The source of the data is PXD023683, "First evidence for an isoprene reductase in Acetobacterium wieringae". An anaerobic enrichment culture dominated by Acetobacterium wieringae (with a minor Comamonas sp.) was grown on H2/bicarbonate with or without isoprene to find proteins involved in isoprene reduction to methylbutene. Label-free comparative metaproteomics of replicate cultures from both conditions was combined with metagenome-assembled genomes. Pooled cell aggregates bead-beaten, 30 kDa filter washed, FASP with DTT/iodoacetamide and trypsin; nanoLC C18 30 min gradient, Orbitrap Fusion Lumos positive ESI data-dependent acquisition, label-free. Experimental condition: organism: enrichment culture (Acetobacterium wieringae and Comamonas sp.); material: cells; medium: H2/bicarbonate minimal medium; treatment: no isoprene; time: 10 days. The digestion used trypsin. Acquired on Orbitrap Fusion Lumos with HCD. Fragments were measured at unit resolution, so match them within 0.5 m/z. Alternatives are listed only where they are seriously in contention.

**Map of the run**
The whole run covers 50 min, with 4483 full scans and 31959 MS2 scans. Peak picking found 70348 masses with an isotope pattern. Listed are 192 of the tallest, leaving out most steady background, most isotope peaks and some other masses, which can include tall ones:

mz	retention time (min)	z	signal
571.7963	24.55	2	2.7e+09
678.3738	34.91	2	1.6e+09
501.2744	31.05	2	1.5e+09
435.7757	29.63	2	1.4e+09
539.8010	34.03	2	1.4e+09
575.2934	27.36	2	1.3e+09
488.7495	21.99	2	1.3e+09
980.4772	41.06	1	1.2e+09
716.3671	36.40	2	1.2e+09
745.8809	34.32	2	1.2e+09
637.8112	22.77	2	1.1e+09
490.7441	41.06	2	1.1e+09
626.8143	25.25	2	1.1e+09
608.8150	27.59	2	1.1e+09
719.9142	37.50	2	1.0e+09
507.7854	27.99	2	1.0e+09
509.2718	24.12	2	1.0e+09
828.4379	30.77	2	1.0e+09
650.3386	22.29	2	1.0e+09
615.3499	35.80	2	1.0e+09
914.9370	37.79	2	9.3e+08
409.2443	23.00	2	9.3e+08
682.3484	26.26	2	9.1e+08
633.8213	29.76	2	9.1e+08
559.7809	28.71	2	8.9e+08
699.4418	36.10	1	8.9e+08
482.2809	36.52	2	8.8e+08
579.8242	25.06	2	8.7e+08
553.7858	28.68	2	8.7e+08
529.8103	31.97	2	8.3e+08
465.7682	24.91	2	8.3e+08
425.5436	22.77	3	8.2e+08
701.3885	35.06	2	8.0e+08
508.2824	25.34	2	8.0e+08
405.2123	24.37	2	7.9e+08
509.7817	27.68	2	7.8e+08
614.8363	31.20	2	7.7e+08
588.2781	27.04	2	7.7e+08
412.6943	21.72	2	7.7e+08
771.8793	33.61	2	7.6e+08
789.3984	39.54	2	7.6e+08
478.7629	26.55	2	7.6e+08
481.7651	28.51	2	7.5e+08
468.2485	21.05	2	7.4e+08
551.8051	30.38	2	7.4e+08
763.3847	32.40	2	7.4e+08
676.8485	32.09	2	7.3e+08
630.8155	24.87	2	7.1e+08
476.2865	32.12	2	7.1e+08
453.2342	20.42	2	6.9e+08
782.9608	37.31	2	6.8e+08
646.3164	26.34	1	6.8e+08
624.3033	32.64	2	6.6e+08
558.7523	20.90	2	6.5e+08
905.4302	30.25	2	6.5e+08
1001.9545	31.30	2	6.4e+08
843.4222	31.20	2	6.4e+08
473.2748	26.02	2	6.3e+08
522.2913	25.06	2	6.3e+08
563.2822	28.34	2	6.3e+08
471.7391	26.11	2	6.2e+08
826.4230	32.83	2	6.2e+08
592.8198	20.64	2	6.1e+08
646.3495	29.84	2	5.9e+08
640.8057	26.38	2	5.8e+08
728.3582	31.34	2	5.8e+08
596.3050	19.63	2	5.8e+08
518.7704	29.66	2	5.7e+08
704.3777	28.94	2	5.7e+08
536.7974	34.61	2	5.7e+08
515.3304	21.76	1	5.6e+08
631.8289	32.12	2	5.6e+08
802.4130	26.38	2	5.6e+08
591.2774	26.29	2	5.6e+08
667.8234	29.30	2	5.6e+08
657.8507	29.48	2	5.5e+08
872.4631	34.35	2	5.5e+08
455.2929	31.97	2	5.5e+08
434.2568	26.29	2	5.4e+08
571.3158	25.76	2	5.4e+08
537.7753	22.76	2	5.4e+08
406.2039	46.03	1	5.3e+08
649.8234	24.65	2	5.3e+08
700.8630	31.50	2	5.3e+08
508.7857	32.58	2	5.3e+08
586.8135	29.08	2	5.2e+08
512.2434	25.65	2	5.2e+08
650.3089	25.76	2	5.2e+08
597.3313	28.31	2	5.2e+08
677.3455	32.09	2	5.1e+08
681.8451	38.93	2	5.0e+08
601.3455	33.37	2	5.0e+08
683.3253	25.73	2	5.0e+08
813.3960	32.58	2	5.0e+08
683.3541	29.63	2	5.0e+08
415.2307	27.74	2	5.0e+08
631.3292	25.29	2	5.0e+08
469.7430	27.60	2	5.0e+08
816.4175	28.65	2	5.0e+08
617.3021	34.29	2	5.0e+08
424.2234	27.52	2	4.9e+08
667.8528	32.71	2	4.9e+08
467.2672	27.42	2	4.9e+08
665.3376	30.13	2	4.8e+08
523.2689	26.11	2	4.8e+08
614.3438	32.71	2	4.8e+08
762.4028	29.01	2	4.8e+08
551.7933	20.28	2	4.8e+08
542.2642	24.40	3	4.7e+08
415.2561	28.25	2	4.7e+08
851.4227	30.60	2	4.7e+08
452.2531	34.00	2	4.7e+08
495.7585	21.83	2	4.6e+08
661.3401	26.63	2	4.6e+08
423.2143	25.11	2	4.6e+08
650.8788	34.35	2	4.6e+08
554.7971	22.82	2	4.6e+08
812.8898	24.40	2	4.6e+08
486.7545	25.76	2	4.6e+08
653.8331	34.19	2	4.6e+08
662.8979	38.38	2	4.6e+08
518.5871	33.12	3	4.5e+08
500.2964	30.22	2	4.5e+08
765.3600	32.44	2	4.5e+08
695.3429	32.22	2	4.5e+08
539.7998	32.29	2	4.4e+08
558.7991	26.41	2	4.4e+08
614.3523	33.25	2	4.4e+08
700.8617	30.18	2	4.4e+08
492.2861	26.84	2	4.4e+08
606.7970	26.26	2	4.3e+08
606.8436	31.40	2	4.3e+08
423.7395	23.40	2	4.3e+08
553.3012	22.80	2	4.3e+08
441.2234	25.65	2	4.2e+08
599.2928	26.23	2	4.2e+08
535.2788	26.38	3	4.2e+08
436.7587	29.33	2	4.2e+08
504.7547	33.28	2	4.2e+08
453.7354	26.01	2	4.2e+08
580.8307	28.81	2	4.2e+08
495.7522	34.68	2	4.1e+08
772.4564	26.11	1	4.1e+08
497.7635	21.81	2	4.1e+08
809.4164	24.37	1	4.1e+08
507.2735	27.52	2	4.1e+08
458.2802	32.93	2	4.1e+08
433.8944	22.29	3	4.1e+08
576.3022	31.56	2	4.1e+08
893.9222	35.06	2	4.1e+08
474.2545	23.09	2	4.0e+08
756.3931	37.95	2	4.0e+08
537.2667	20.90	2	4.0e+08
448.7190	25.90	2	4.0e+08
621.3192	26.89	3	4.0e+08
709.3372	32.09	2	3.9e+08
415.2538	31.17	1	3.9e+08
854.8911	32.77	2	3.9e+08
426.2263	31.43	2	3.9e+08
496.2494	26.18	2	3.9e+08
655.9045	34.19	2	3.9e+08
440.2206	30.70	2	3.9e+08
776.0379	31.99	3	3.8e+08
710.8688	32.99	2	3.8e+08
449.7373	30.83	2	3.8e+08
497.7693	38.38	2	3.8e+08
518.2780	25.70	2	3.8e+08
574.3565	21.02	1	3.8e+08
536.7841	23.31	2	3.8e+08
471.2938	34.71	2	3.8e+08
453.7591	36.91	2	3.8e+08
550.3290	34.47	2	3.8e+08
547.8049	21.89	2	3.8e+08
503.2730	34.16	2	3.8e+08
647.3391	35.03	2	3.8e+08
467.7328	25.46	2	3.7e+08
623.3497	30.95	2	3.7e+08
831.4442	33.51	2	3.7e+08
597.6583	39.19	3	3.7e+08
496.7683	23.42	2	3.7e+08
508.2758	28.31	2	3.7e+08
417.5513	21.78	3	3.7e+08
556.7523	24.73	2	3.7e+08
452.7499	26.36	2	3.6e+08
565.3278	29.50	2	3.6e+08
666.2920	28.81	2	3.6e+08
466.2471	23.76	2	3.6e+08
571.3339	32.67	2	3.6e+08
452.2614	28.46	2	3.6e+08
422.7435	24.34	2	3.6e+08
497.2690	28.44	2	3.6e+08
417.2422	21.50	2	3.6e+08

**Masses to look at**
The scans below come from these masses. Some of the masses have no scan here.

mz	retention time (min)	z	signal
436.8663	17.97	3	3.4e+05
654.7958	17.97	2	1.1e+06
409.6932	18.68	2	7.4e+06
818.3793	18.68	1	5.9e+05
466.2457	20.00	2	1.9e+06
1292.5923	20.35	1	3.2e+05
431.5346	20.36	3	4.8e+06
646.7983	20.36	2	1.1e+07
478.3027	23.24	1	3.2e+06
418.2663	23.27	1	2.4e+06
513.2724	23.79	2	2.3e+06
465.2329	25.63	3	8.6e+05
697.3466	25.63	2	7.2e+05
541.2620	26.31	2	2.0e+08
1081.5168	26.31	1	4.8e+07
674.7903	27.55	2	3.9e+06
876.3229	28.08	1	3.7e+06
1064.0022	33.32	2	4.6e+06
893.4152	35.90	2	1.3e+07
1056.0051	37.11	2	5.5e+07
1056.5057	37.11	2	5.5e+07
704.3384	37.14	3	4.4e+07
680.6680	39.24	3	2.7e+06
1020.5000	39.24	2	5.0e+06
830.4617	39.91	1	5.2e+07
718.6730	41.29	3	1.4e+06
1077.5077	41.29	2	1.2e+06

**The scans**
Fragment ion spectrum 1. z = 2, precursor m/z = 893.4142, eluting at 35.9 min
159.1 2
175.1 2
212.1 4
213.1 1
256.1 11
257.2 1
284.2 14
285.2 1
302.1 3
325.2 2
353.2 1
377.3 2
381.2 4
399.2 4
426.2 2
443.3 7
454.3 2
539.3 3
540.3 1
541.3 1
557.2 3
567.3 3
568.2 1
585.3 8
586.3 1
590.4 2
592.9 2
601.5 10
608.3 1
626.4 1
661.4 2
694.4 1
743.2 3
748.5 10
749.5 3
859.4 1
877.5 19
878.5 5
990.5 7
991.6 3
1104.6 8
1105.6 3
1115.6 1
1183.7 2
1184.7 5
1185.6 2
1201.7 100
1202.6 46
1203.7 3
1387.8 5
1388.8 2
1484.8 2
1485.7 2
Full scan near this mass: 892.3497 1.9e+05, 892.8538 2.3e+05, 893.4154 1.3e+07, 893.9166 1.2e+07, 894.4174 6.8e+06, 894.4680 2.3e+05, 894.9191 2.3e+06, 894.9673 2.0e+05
Matched peaks: y1+ +R = 175.1, y3+ +AM = 377.3, y5+ +NV = 590.4, y6+ +A = 661.4, y7+ +S = 748.5, y8+ +E = 877.5, y9+ +I = 990.5, y10+ +N = 1104.6, y11+ +P = 1201.7, y11++ = 601.5, y12+ +W = 1387.8, y13+ +P = 1484.8, y13++ = 743.2, b3+ +EGD = 302.1, b4+ +P = 399.2, b5+ +W = 585.3, y8-H2O+ = 859.4, y11-H2O+ = 1183.7, y11-NH3+ = 1184.7, b3-H2O+ = 284.2, b4-H2O+ = 381.2, b5-H2O+ = 567.3, a5+ = 557.2, b5-H2O+ isotope = 568.2, b5+ isotope = 586.3, y7+ isotope = 749.5, y8+ isotope = 878.5, y9+ isotope = 991.6, y10+ isotope = 1105.6, y11-NH3+ isotope = 1185.6, y11+ isotope = 1202.6, y12+ isotope = 1388.8, y13+ isotope = 1485.7
Candidates: {"EGDPWPNIESANVAMR": "secure, 99%"}

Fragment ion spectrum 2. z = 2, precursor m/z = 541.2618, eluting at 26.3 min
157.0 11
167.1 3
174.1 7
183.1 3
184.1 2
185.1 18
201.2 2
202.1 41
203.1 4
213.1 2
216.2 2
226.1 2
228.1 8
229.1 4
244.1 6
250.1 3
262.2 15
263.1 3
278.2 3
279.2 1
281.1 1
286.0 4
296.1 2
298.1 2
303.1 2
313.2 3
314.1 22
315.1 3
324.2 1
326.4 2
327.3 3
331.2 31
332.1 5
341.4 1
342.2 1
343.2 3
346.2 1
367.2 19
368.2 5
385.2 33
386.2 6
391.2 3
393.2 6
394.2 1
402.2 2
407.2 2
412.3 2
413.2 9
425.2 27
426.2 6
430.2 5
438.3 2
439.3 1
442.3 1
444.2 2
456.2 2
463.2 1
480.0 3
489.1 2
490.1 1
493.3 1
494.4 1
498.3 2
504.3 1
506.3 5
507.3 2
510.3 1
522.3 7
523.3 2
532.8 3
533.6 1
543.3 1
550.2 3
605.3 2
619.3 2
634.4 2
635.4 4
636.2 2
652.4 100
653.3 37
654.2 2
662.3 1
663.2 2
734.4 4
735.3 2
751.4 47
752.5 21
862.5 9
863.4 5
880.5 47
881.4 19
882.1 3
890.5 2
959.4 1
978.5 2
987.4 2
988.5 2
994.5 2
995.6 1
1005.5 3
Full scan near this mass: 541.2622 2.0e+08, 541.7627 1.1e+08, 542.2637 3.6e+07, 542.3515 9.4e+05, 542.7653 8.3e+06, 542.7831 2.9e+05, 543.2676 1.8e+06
Matched peaks: y2+ +DK = 262.2, y3+ +Y = 425.2, y5+ +LN = 652.4, y6+ +V = 751.4, y7+ +E = 880.5, y8+ +N = 994.5, b2+ +SN = 202.1, b3+ +E = 331.2, b4+ +V = 430.2, y2-H2O+ = 244.1, y4-NH3+ = 522.3, y5-H2O+ = 634.4, y5-NH3+ = 635.4, y6-NH3+ = 734.4, y6-H2O++ = 367.2, y7-H2O+ = 862.5, b2-NH3+ = 185.1, b3-H2O+ = 313.2, b3-NH3+ = 314.1, b4-NH3+ = 413.2, a2+ = 174.1, y3+ isotope = 426.2, y4-NH3+ isotope = 523.3, y5+ isotope = 653.3, y6-NH3+ isotope = 735.3, y6+ isotope = 752.5, y7+ isotope = 881.4, y8+ isotope = 995.6
Candidates: {"SNEVLNYDK": "secure, 99%"}

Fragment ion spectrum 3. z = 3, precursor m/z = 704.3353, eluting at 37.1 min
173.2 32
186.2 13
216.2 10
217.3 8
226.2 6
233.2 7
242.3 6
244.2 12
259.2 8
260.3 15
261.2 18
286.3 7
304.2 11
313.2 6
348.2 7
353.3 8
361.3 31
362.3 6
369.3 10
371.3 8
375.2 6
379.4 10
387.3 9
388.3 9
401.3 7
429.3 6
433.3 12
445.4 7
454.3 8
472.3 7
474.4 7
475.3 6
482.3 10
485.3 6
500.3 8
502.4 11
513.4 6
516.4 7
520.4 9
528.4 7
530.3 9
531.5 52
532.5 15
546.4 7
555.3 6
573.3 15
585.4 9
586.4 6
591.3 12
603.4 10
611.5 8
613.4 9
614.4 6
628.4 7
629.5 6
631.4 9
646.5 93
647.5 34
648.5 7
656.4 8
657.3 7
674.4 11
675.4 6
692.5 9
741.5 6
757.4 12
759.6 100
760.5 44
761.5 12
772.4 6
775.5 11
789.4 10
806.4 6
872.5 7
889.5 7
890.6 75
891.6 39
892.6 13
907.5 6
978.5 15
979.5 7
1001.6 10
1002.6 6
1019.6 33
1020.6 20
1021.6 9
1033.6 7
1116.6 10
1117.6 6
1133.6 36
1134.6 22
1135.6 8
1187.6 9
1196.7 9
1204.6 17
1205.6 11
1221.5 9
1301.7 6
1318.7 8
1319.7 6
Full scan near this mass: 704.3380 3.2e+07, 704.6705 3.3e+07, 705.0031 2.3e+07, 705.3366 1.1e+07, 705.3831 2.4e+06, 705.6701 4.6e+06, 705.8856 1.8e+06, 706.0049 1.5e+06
Matched peaks: y2+ +LK = 260.3, y3+ +T = 361.3, y4+ +L = 474.4, y5+ +G = 531.5, y6+ +D = 646.5, y7+ +I = 759.6, y8+ +M = 890.6, y9+ +E = 1019.6, y10+ +N = 1133.6, y11+ +A = 1204.6, y12+ +N = 1318.7, b2+ +TA = 173.2, b3+ +M = 304.2, b4+ +E = 433.3, b5+ +S = 520.4, b6+ +A = 591.3, b7+ +T = 692.5, b9+ +TN = 907.5, b10+ +A = 978.5, b12+ +NE = 1221.5, b12++ = 611.5, y2-H2O+ = 242.3, y5-H2O+ = 513.4, y6-H2O+ = 628.4, y7-H2O+ = 741.5, y8-H2O+ = 872.5, y9-H2O+ = 1001.6, y10-NH3+ = 1116.6, y11-NH3+ = 1187.6, y12-NH3+ = 1301.7, b3-H2O+ = 286.3, b5-H2O+ = 502.4, b6-H2O+ = 573.3, b7-H2O+ = 674.4, b8-H2O+ = 775.5, b9-H2O+ = 889.5, y3+ isotope = 362.3, y5+ isotope = 532.5, y6+ isotope = 647.5, b7-H2O+ isotope = 675.4, y7+ isotope = 760.5, y8+ isotope = 891.6, b10+ isotope = 979.5, y9+ isotope = 1020.6, y10-NH3+ isotope = 1117.6, y10+ isotope = 1134.6, y11+ isotope = 1205.6, y12+ isotope = 1319.7
Candidates: {"TAMESATTNANEMIDGLTLK": "secure, 99%"}

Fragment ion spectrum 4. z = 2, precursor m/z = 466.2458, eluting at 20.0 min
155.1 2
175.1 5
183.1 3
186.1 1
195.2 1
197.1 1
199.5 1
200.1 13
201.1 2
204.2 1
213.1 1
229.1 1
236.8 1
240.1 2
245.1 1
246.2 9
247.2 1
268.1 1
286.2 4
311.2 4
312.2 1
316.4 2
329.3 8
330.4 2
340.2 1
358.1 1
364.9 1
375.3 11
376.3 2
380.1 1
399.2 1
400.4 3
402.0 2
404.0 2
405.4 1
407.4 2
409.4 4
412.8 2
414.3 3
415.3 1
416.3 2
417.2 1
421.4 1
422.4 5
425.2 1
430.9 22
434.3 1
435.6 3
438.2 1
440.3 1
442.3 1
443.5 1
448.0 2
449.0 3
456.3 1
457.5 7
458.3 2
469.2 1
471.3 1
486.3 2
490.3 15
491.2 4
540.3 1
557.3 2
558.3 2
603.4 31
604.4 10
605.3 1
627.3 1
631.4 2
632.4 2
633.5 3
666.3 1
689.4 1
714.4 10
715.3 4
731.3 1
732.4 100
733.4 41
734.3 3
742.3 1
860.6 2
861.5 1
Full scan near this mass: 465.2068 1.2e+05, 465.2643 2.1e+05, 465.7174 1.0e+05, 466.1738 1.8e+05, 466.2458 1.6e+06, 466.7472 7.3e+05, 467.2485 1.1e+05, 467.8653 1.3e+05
Matched peaks: y1+ +R = 175.1, y2+ +A = 246.2, y3+ +E = 375.3, y4+ +D = 490.3, y5+ +I = 603.4, y6+ +E = 732.4, y7++ +K = 430.9, b2+ +AK = 200.1, b3+ +E = 329.3, y6-H2O+ = 714.4, b2-NH3+ = 183.1, b3-H2O+ = 311.2, a4+ = 414.3, precursor-H2O++ = 457.5, y3+ isotope = 376.3, y4+ isotope = 491.2, y5+ isotope = 604.4, y6+ isotope = 733.4
Candidates: {"AKEIDEAR": "secure, 99%"}

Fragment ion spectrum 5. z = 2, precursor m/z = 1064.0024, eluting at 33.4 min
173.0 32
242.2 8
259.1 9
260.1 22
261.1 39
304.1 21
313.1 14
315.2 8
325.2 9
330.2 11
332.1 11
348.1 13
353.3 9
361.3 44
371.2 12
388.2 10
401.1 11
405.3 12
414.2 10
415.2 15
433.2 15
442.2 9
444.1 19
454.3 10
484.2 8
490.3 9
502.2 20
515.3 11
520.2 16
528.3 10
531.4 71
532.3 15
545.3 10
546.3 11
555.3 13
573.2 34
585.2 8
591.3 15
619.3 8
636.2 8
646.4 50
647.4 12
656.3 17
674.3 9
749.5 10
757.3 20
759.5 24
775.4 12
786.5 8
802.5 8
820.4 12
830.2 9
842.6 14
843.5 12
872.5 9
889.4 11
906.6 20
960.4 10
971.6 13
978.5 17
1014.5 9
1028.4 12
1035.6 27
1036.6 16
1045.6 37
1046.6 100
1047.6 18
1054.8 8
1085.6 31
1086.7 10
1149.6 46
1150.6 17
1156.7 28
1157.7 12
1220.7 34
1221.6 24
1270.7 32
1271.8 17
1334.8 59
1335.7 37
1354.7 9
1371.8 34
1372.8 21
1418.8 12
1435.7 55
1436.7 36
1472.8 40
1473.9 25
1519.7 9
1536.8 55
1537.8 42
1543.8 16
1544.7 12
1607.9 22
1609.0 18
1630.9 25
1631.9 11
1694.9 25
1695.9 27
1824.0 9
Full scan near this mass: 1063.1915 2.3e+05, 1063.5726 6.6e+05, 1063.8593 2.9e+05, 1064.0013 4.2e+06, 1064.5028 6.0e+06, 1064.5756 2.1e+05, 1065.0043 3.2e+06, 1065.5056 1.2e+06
Against scan 3, this peptide measures about 16.01 Da heavier. The peaks in common include scan 3's b5+, b6+, b10+, y2+, y3+, y5+, y6+ and y7+. Shifted by that mass: that scan's y8+ to 906.6, y9+ to 1035.6, y10+ to 1149.6, y11+ to 1220.7, y12+ to 1334.8.
Matched peaks: y2+ +LK = 260.1, y3+ +T = 361.3, y5+ +GL = 531.4, y6+ +D = 646.4, y7+ +I = 759.5, y8+ +M(+15.99) = 906.6, y9+ +E = 1035.6, y10+ +N = 1149.6, y11+ +A = 1220.7, y12+ +N = 1334.8, y13+ +T = 1435.7, y14+ +T = 1536.8, y15+ +A = 1607.9, y16+ +S = 1694.9, y17+ +E = 1824.0, b2+ +TA = 173.0, b3+ +M = 304.1, b4+ +E = 433.2, b5+ +S = 520.2, b6+ +A = 591.3, b10+ = 978.5, y2-H2O+ = 242.2, y13-NH3+ = 1418.8, y14-NH3+ = 1519.7, b4-H2O+ = 415.2, b5-H2O+ = 502.2, b6-H2O+ = 573.2, b7-H2O+ = 674.3, b8-H2O+ = 775.4, b9-H2O+ = 889.4, b10-H2O+ = 960.4, a4+ = 405.3, y5+ isotope = 532.3, y6+ isotope = 647.4, y9+ isotope = 1036.6, y10+ isotope = 1150.6, y12+ isotope = 1335.7, y13+ isotope = 1436.7, y14+ isotope = 1537.8, y15+ isotope = 1609.0, y16+ isotope = 1695.9
Candidates: {"TAMESATTNANEM(+15.99)IDGLTLK": "secure, 99%"}

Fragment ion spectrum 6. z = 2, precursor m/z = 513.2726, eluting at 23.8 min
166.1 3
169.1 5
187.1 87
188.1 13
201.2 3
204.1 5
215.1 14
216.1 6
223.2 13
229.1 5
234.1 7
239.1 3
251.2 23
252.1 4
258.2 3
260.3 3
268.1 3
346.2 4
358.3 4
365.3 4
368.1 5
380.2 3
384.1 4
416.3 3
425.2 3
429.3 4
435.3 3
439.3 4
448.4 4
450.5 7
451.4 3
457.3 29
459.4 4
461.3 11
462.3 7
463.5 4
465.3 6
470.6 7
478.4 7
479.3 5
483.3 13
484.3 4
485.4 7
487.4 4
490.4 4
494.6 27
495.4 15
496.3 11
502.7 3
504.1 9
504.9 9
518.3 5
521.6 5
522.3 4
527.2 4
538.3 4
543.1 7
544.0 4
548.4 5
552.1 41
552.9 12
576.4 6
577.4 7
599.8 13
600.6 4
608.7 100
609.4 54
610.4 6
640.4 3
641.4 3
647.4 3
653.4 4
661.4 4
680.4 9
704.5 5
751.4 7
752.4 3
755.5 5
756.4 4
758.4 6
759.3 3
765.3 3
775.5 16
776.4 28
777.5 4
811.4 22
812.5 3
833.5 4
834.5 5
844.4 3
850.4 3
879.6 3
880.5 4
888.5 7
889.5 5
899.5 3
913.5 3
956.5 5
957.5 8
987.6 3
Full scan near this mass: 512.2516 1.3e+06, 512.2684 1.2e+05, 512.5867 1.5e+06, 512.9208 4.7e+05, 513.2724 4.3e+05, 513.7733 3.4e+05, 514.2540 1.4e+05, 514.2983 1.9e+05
Matched peaks: y3+ +AQK = 346.2, y4+ +D = 461.3, y6+ +LS = 661.4, y7+ +N = 775.5, y8+ +L = 888.5, b2+ +HL = 251.2, b3+ +N = 365.3, b6+ +LSD = 680.4, b7+ +A = 751.4, b8+ +Q = 879.6, y2-NH3+ = 258.2, y7-NH3+ = 758.4, a2+ = 223.2, precursor-H2O++ = 504.1, b7+ isotope = 752.4, y7-NH3+ isotope = 759.3, y8+ isotope = 889.5
Candidates: {"HLNLSDAQK": "probable, 90%"}

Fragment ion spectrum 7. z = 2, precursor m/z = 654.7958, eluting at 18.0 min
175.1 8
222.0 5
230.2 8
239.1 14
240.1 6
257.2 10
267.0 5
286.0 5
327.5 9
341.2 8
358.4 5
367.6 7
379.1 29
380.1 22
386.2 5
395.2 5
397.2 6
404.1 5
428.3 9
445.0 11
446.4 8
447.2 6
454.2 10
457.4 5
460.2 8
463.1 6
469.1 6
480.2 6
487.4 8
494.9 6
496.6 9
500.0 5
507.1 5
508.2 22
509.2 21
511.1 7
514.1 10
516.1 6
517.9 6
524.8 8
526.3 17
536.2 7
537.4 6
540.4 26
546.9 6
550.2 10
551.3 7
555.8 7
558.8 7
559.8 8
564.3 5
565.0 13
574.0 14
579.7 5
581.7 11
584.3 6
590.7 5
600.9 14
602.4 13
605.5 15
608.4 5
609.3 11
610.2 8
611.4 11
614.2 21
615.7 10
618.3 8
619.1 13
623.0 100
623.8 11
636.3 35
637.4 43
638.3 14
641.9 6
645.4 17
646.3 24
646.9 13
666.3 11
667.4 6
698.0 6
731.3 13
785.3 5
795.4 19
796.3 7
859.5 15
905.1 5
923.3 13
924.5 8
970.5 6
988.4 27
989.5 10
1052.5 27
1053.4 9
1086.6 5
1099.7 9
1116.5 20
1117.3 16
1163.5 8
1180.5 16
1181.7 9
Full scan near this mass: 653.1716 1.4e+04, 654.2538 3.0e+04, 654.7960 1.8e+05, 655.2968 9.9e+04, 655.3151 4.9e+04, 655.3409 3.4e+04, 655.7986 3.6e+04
Matched peaks: y1+ +R = 175.1, y6+ = 666.3, y7+ +E = 795.4, y8+ +Q = 923.3, y9+ +E = 1052.5, y10+ +Q = 1180.5, b2+ +KQ = 257.2, b3+ +E = 386.2, b4+ +Q = 514.1, b7+ +EAA = 785.3, y4-NH3+ = 507.1, y10-NH3+ = 1163.5, b2-H2O+ = 239.1, b10-H2O+ = 1116.5, a3+ = 358.4, y7+ isotope = 796.3, y8+ isotope = 924.5, y9+ isotope = 1053.4, b10-H2O+ isotope = 1117.3, y10+ isotope = 1181.7
Candidates: {"KQEQEAAM(+15.99)SDR": "secure, 99%"}

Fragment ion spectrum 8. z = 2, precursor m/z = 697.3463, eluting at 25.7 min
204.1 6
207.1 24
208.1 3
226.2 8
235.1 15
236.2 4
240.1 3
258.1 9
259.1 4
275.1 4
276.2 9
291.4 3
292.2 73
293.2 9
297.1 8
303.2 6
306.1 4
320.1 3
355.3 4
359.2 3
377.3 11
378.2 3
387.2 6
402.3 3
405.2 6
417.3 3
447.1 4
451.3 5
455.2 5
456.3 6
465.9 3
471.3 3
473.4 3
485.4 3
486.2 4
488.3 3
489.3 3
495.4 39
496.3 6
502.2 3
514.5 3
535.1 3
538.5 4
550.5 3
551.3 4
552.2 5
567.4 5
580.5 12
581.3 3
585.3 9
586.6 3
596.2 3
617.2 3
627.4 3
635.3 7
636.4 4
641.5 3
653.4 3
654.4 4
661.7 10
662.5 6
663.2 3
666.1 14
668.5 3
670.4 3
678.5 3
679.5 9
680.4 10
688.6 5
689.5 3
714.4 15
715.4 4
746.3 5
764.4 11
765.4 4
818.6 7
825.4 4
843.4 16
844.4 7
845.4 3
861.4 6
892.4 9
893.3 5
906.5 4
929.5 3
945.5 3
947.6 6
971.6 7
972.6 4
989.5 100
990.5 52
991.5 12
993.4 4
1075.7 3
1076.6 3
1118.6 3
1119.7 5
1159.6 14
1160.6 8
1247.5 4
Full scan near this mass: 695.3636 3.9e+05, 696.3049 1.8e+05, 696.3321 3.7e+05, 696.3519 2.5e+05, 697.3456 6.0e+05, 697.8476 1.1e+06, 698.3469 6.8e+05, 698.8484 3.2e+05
Matched peaks: y2+ +EK = 276.2, y5+ +TEE = 635.3, y6+ +E = 764.4, y7+ +K = 892.4, y8+ +P = 989.5, y10+ +GL = 1159.6, y10++ = 580.5, y11++ +Y = 661.7, b2+ +AY = 235.1, b3+ +G = 292.2, b10+ = 1118.6, b11+ +E = 1247.5, y2-H2O+ = 258.1, y6-H2O+ = 746.3, b8-NH3+ = 843.4, a2+ = 207.1, a4+ = 377.3, y8++ or b9++ = 495.4, y6+ isotope = 765.4, b8-NH3+ isotope = 844.4, y7+ isotope = 893.3, y8+ isotope = 990.5, y10+ isotope = 1160.6
Candidates: {"AYGLPKETEEEK": "secure, 99%"}

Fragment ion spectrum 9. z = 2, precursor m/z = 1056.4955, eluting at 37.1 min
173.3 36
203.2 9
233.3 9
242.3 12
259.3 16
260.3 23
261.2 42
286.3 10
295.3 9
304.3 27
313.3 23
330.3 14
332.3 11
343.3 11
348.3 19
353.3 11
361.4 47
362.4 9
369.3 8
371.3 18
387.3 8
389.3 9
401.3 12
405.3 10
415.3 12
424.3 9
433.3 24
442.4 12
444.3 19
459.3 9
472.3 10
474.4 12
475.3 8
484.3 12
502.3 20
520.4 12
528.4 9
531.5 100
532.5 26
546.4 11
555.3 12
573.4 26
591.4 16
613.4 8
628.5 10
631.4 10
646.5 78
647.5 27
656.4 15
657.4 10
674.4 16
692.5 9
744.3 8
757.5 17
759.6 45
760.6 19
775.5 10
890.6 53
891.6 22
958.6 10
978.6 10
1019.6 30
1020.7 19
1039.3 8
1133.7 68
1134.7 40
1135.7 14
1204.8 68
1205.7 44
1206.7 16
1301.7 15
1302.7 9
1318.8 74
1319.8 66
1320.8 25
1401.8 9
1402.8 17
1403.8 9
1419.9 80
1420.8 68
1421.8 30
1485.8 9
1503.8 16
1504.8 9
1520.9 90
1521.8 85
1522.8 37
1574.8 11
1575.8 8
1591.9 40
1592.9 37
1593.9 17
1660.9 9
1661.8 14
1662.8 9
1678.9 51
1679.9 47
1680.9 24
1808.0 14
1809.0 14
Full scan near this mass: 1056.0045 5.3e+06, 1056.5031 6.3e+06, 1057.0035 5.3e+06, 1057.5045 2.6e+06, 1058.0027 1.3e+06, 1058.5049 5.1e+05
Relative to scan 3, the neutral mass is about 0.99 Da heavier. Shared peaks include that scan's y2+, y3+, y4+, y5+, y6+, y7+, y8+ and y9+.
Matched peaks: y2+ +LK = 260.3, y3+ +T = 361.4, y4+ +L = 474.4, y5+ +G = 531.5, y6+ +D = 646.5, y7+ +I = 759.6, y8+ +M = 890.6, y9+ +E = 1019.6, y10+ +N(+0.98) = 1134.7, y11+ +A = 1205.7, y12+ +N = 1319.8, y13+ +T = 1420.8, y14+ +T = 1521.8, y15+ +A = 1592.9, y16+ +S = 1679.9, y17+ +E = 1809.0, b2+ +TA = 173.3, b3+ +M = 304.3, b4+ +E = 433.3, b5+ +S = 520.4, b6+ +A = 591.4, b7+ +T = 692.5, b10+ +TNA = 978.6, y2-H2O+ = 242.3, y6-H2O+ = 628.5, y12-H2O+ = 1301.7, y13-H2O+ = 1402.8, y14-H2O+ = 1503.8, b3-H2O+ = 286.3, b4-H2O+ = 415.3, b5-H2O+ = 502.3, b6-H2O+ = 573.4, b7-H2O+ = 674.4, b8-H2O+ = 775.5, a4+ = 405.3, y3+ isotope = 362.4, y5+ isotope = 532.5, y6+ isotope = 647.5, y7+ isotope = 760.6, y8+ isotope = 891.6, y9+ isotope = 1020.7, y10+ isotope = 1135.7, y11+ isotope = 1206.7, y12+ isotope = 1320.8, y13+ isotope = 1421.8, y14+ isotope = 1522.8, y15+ isotope = 1593.9, y16+ isotope = 1680.9
Candidates: {"TAMESATTNAN(+0.98)EMIDGLTLK": "uncertain, 50%", "TAMESATTN(+0.98)ANEMIDGLTLK": "uncertain, 45%"}
Localization is not certain.

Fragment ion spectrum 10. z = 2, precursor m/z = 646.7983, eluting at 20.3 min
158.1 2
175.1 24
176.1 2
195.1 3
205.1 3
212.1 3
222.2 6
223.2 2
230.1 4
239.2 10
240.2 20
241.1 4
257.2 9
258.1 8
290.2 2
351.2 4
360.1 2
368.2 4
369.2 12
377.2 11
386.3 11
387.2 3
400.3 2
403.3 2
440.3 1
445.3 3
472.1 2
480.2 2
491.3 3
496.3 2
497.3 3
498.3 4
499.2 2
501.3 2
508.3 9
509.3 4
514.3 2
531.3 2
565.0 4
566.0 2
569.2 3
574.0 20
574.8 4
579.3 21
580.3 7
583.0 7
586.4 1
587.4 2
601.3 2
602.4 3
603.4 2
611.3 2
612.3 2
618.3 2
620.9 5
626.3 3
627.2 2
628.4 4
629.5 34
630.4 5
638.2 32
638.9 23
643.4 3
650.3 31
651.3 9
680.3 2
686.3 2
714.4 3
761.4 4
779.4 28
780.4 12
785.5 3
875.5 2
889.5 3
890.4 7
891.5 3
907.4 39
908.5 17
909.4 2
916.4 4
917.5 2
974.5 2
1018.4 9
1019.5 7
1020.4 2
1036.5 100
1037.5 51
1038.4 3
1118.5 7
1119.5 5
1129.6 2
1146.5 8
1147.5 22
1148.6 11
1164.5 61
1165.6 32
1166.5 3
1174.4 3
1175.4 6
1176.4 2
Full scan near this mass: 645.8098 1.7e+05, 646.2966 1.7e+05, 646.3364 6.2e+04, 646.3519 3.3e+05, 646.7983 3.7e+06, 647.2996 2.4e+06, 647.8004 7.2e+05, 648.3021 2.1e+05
Against scan 7, the neutral mass is about 15.99 Da lighter. Shared peaks include that scan's b2+, b3+, b4+, b7+ and y1+. Shifted by that mass: scan 7's y6+ to 650.3, y7+ to 779.4, y8+ to 907.4, y9+ to 1036.5, y10+ to 1164.5.
Matched peaks: y1+ +R = 175.1, y2+ +D = 290.2, y3+ +S = 377.2, y4+ +M = 508.3, y5+ +A = 579.3, y6+ +A = 650.3, y7+ +E = 779.4, y8+ +Q = 907.4, y9+ +E = 1036.5, y10+ +Q = 1164.5, b2+ +KQ = 257.2, b3+ +E = 386.3, b4+ +Q = 514.3, b5+ +E = 643.4, b6+ +A = 714.4, b7+ +A = 785.5, b8+ +M = 916.4, b10+ +SD = 1118.5, y4-NH3+ = 491.3, y7-H2O+ = 761.4, y8-H2O+ = 889.5, y8-NH3+ = 890.4, y9-H2O+ = 1018.4, y10-H2O+ = 1146.5, y10-NH3+ = 1147.5, y10-H2O++ = 574.0, b2-H2O+ = 239.2, b2-NH3+ = 240.2, b3-H2O+ = 368.2, b3-NH3+ = 369.2, b4-NH3+ = 497.3, b5-NH3+ = 626.3, precursor-H2O++ = 638.2, b3+ isotope = 387.2, y5+ isotope = 580.3, y6+ isotope = 651.3, y7+ isotope = 780.4, y8-NH3+ isotope = 891.5, y8+ isotope = 908.5, b8+ isotope = 917.5, y9+ isotope = 1037.5, b10+ isotope = 1119.5, y10-NH3+ isotope = 1148.6, y10+ isotope = 1165.6
Candidates: {"KQEQEAAMSDR": "secure, 99%"}

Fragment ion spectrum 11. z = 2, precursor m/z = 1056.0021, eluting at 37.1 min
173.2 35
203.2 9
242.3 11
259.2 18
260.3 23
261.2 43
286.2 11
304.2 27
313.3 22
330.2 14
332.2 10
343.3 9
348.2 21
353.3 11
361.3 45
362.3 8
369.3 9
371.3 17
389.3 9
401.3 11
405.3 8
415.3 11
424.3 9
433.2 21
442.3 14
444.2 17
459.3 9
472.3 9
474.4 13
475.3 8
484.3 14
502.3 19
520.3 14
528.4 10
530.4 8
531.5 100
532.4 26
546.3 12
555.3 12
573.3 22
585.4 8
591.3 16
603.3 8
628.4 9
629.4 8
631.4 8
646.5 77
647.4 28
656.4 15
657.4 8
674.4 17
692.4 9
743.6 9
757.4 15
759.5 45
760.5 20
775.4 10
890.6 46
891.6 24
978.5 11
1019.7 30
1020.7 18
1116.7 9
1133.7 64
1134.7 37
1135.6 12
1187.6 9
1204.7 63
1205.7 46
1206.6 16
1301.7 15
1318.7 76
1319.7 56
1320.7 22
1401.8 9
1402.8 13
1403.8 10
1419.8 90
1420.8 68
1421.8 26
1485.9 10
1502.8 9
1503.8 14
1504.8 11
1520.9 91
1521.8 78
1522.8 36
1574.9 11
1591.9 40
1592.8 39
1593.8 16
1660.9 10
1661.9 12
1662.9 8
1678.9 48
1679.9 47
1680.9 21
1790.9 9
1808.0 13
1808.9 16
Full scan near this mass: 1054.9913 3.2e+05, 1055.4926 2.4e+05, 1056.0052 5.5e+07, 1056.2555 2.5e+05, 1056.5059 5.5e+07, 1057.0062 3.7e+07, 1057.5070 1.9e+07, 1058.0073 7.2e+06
The same neutral mass as scan 3, at another charge and at about the same time. Shared peaks include scan 3's y5+, y6+, y7+, y8+, y9+, y10+, y11+ and y12+.
Matched peaks: y2+ +LK = 260.3, y3+ +T = 361.3, y4+ +L = 474.4, y5+ +G = 531.5, y6+ +D = 646.5, y7+ +I = 759.5, y8+ +M = 890.6, y9+ +E = 1019.7, y10+ +N = 1133.7, y11+ +A = 1204.7, y12+ +N = 1318.7, y13+ +T = 1419.8, y14+ +T = 1520.9, y15+ +A = 1591.9, y16+ +S = 1678.9, y17+ +E = 1808.0, b2+ +TA = 173.2, b3+ +M = 304.2, b4+ +E = 433.2, b5+ +S = 520.3, b6+ +A = 591.3, b7+ +T = 692.4, b10+ +TNA = 978.5, y2-H2O+ = 242.3, y3-H2O+ = 343.3, y6-H2O+ = 628.4, y10-NH3+ = 1116.7, y12-NH3+ = 1301.7, y13-H2O+ = 1401.8, y13-NH3+ = 1402.8, y14-H2O+ = 1502.8, y15-NH3+ = 1574.9, y16-H2O+ = 1660.9, y16-NH3+ = 1661.9, y17-NH3+ = 1790.9, b3-H2O+ = 286.2, b4-H2O+ = 415.3, b5-H2O+ = 502.3, b6-H2O+ = 573.3, b7-H2O+ = 674.4, b8-H2O+ = 775.4, a4+ = 405.3, y3+ isotope = 362.3, y5+ isotope = 532.4, y6+ isotope = 647.4, y7+ isotope = 760.5, y8+ isotope = 891.6, y9+ isotope = 1020.7, y10+ isotope = 1134.7, y11+ isotope = 1205.7, y12+ isotope = 1319.7, y13-NH3+ isotope = 1403.8, y13+ isotope = 1420.8, y14+ isotope = 1521.8, y15+ isotope = 1592.8, y16-NH3+ isotope = 1662.9, y16+ isotope = 1679.9, y17+ isotope = 1808.9
Candidates: {"TAMESATTNANEMIDGLTLK": "secure, 99%"}

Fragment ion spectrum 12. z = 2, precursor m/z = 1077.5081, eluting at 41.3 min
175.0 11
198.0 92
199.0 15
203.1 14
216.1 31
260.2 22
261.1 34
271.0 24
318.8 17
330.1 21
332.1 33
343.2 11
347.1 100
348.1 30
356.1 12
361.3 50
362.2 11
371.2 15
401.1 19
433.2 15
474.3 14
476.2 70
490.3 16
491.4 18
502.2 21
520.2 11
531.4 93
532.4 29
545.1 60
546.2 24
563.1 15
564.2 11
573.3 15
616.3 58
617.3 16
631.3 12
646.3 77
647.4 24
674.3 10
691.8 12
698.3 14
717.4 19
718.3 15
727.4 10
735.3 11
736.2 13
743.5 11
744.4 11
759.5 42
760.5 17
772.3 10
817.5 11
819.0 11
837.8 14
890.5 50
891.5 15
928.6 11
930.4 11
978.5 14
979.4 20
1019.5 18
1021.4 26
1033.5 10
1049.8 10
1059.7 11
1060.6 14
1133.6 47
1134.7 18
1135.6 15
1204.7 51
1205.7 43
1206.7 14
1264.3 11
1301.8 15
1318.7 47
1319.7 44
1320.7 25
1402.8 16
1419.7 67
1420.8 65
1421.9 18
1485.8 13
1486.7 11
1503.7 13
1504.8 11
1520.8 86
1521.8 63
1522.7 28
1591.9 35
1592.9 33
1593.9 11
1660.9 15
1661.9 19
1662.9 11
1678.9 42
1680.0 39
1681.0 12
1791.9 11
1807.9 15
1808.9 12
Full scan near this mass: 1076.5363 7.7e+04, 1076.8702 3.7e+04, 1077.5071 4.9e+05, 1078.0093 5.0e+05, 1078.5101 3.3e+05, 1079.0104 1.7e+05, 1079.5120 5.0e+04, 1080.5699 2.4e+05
Against scan 11, the neutral mass is about 43.01 Da heavier. Recurring here: that scan's y10+, y11+, y12+, y13+, y14+, y15+, y16+ and y17+. Moved by the same mass: that scan's b2+ to 216.1, b3+ to 347.1, b4+ to 476.2, b5+ to 563.1, b7+ to 735.3.
Matched peaks: y2+ +LK = 260.2, y3+ +T = 361.3, y4+ +L = 474.3, y5+ +G = 531.4, y6+ +D = 646.3, y7+ +I = 759.5, y8+ +M = 890.5, y9+ +E = 1019.5, y10+ +N = 1133.6, y11+ +A = 1204.7, y12+ +N = 1318.7, y13+ +T = 1419.7, y14+ +T = 1520.8, y15+ +A = 1591.9, y16+ +S = 1678.9, y17+ +E = 1807.9, b2+ +(+43.01)-TA = 216.1, b3+ +M = 347.1, b4+ +E = 476.2, b5+ +S = 563.1, b7+ +AT = 735.3, b10+ +TNA = 1021.4, y14-NH3+ = 1503.7, y16-H2O+ = 1660.9, y16-NH3+ = 1661.9, b2-H2O+ = 198.0, b6-H2O+ = 616.3, y3+ isotope = 362.2, y5+ isotope = 532.4, b6-H2O+ isotope = 617.3, y6+ isotope = 647.4, y7+ isotope = 760.5, y8+ isotope = 891.5, y10+ isotope = 1134.7, y11+ isotope = 1205.7, y12+ isotope = 1319.7, y13+ isotope = 1420.8, y14-NH3+ isotope = 1504.8, y14+ isotope = 1521.8, y15+ isotope = 1592.9, y16-NH3+ isotope = 1662.9, y16+ isotope = 1680.0, y17+ isotope = 1808.9
Candidates: {"(+43.01)-TAMESATTNANEMIDGLTLK": "uncertain, 50%"}

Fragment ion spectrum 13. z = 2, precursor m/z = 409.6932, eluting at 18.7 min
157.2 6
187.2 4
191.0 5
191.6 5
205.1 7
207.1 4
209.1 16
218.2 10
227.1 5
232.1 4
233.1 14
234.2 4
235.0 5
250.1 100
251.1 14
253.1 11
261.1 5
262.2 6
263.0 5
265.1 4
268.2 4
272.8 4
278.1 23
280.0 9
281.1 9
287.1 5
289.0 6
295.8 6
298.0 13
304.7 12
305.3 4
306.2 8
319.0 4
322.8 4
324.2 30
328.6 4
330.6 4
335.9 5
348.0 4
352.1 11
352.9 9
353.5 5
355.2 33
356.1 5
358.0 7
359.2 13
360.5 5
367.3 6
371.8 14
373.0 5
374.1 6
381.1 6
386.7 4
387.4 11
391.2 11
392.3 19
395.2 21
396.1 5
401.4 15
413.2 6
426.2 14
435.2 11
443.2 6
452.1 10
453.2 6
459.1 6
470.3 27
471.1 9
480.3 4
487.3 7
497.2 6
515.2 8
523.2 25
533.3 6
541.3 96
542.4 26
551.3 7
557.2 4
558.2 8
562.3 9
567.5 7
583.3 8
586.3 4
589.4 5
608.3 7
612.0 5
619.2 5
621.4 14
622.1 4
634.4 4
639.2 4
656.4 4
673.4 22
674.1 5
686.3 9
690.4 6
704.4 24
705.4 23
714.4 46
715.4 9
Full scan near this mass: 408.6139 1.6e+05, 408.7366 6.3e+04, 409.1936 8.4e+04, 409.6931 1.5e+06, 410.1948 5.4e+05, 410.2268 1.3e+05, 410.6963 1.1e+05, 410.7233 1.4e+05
Matched peaks: y2+ +AK = 218.2, y3+ +H = 355.2, y4+ +D = 470.3, y5+ +A = 541.3, y6+ +Y = 704.4, b2+ +NY = 278.1, y5-H2O+ = 523.2, y6-H2O+ = 686.3, b2-NH3+ = 261.1, b5-H2O+ = 583.3, a2+ = 250.1, y3+ isotope = 356.1, y5+ isotope = 542.4
Candidates: {"NYADHAK": "probable, 95%"}

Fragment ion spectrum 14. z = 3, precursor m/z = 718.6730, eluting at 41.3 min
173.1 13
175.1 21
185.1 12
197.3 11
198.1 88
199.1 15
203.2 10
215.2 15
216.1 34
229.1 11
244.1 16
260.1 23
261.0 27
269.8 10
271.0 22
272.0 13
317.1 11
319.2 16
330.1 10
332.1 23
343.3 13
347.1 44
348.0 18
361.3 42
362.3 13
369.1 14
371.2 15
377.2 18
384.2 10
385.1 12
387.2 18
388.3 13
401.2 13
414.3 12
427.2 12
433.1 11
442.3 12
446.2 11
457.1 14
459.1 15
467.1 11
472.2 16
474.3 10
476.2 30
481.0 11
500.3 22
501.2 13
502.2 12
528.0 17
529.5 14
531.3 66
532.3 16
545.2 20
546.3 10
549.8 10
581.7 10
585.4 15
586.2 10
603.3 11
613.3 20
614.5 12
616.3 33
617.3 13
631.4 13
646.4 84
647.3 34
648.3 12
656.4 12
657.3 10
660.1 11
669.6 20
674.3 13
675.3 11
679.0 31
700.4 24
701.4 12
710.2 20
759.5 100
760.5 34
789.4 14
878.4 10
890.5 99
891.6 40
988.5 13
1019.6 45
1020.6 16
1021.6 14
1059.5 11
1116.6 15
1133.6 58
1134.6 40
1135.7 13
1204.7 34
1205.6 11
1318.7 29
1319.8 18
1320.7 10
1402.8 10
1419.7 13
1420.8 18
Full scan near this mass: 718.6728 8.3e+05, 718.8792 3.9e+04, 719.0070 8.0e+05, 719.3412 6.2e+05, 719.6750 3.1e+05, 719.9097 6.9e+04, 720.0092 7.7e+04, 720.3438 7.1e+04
Relative to scan 11, the neutral mass is about 43.01 Da heavier. The peaks in common include scan 11's y6+, y7+, y8+, y9+, y10+, y11+, y12+ and y13+. Shifted by that mass: that scan's b2+ to 216.1, b3+ to 347.1, b4+ to 476.2.
Matched peaks: y2+ +LK = 260.1, y3+ +T = 361.3, y4+ +L = 474.3, y5+ +G = 531.3, y6+ +D = 646.4, y7+ +I = 759.5, y8+ +M = 890.5, y9+ +E = 1019.6, y10+ +N = 1133.6, y11+ +A = 1204.7, y12+ +N = 1318.7, y12++ = 660.1, y13+ +T = 1419.7, b2+ +(+43.01)-TA = 216.1, b3+ +M = 347.1, b4+ +E = 476.2, y3-H2O+ = 343.3, b2-H2O+ = 198.1, b5-H2O+ = 545.2, b6-H2O+ = 616.3, a3+ = 319.2, y3+ isotope = 362.3, y5+ isotope = 532.3, b6-H2O+ isotope = 617.3, y6+ isotope = 647.3, y7+ isotope = 760.5, y8+ isotope = 891.6, y9+ isotope = 1020.6, y10+ isotope = 1134.6, y11+ isotope = 1205.6, y12+ isotope = 1319.8
Candidates: {"(+43.01)-TAMESATTNANEMIDGLTLK": "favoured, 70%"}

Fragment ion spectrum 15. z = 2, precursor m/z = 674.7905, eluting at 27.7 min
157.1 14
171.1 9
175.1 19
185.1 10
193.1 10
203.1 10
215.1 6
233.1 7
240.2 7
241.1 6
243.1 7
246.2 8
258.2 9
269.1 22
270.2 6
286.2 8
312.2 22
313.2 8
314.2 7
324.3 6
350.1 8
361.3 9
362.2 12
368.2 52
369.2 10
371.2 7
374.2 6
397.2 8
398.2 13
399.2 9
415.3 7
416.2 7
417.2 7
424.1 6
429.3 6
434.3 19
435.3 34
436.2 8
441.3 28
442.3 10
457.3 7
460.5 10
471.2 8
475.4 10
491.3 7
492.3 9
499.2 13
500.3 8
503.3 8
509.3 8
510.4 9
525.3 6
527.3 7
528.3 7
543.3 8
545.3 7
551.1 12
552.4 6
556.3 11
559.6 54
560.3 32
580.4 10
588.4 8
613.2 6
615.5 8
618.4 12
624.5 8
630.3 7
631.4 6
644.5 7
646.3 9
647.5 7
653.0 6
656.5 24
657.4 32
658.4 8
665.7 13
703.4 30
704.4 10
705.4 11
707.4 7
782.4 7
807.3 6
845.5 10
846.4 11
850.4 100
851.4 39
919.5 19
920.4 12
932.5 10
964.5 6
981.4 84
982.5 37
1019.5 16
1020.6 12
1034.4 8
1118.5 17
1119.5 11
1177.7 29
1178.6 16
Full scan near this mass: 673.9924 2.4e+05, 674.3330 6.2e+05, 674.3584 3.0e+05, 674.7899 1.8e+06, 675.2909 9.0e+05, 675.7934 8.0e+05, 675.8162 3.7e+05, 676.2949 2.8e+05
Matched peaks: y1+ +R = 175.1, y2+ +H = 312.2, y3+ +E = 441.3, y4+ +D = 556.3, y5+ +F = 703.4, y6+ +F = 850.4, y7+ +M = 981.4, y7++ = 491.3, y8+ +H = 1118.5, y8++ = 559.6, y9++ +E = 624.5, b3+ +TEH = 368.2, b4+ +M = 499.2, b5+ +F = 646.3, b6++ +F = 397.2, y1-H2O+ = 157.1, y7-NH3+ = 964.5, b3-H2O+ = 350.1, a2+ = 203.1, a4+ = 471.2, precursor-H2O++ = 665.7, b3+ isotope = 369.2, y3+ isotope = 442.3, y5+ isotope = 704.4, y6+ isotope = 851.4, y7+ isotope = 982.5, y8+ isotope = 1119.5
Candidates: {"TEHMFFDEHR": "secure, 99%"}

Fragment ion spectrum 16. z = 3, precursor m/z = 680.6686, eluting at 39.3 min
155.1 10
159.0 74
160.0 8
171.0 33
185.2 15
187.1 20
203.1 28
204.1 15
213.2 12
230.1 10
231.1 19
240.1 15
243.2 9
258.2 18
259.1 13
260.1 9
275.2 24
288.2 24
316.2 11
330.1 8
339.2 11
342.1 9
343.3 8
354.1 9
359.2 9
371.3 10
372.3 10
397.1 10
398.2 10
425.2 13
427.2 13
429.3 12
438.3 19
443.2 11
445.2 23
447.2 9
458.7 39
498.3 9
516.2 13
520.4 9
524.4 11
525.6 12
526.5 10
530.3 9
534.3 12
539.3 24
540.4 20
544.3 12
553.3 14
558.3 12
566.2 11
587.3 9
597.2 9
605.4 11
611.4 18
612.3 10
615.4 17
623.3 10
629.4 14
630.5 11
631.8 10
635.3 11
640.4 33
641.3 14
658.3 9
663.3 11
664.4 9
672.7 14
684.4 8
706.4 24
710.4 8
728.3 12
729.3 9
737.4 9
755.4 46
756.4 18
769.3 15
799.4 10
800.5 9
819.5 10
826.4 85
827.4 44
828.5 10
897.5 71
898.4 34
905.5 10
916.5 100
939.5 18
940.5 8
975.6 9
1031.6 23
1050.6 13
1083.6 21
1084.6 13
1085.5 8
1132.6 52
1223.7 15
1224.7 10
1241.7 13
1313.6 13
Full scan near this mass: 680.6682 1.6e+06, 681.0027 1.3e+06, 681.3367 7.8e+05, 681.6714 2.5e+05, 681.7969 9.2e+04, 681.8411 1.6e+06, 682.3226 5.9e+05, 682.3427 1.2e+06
Matched peaks: y3+ +AGK = 275.2, y4+ +Y = 438.3, y5+ +T = 539.3, y6+ +T = 640.4, y7+ +D = 755.4, y8+ +A = 826.4, y9+ +A = 897.5, y10+ +W = 1083.6, y12+ +GT = 1241.7, b2+ +AV = 171.0, b6+ = 615.4, b7+ +L = 728.3, b8+ +A = 799.4, y2-NH3+ = 187.1, y6-NH3+ = 623.3, y7-H2O+ = 737.4, b3-H2O+ = 240.1, b4-H2O+ = 339.2, b7-H2O+ = 710.4, a3+ = 230.1, a6+ = 587.3, immonium W = 159.0, y6+ isotope = 641.3, y7+ isotope = 756.4, y8+ isotope = 827.4, y9+ isotope = 898.4, y10+ isotope = 1084.6
Candidates: {"AVSVEELAGTWAADTTYAGK": "secure, 99%"}

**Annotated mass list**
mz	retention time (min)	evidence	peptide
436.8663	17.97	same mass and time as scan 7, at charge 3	KQEQEAAM(+15.99)SDR
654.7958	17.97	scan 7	KQEQEAAM(+15.99)SDR
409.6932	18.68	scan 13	NYADHAK
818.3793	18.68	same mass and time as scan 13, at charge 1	NYADHAK
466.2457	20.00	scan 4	AKEIDEAR
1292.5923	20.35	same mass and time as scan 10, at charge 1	KQEQEAAMSDR
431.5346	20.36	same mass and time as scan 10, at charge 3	KQEQEAAMSDR
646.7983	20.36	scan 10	KQEQEAAMSDR
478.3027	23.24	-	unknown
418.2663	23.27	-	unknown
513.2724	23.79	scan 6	HLNLSDAQK
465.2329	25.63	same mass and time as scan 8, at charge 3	AYGLPKETEEEK
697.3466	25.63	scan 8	AYGLPKETEEEK
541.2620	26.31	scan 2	SNEVLNYDK
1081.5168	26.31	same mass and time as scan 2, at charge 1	SNEVLNYDK
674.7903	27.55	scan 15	TEHMFFDEHR
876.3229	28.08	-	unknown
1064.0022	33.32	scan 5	TAMESATTNANEM(+15.99)IDGLTLK
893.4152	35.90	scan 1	EGDPWPNIESANVAMR
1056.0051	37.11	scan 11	TAMESATTNANEMIDGLTLK
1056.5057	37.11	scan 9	TAMESATTNAN(+0.98)EMIDGLTLK (site uncertain)
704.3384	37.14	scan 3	TAMESATTNANEMIDGLTLK
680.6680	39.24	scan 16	AVSVEELAGTWAADTTYAGK
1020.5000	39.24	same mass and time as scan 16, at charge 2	AVSVEELAGTWAADTTYAGK
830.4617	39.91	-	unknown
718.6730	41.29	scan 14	(+43.01)-TAMESATTNANEMIDGLTLK (uncertain)
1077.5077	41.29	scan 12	(+43.01)-TAMESATTNANEMIDGLTLK (uncertain)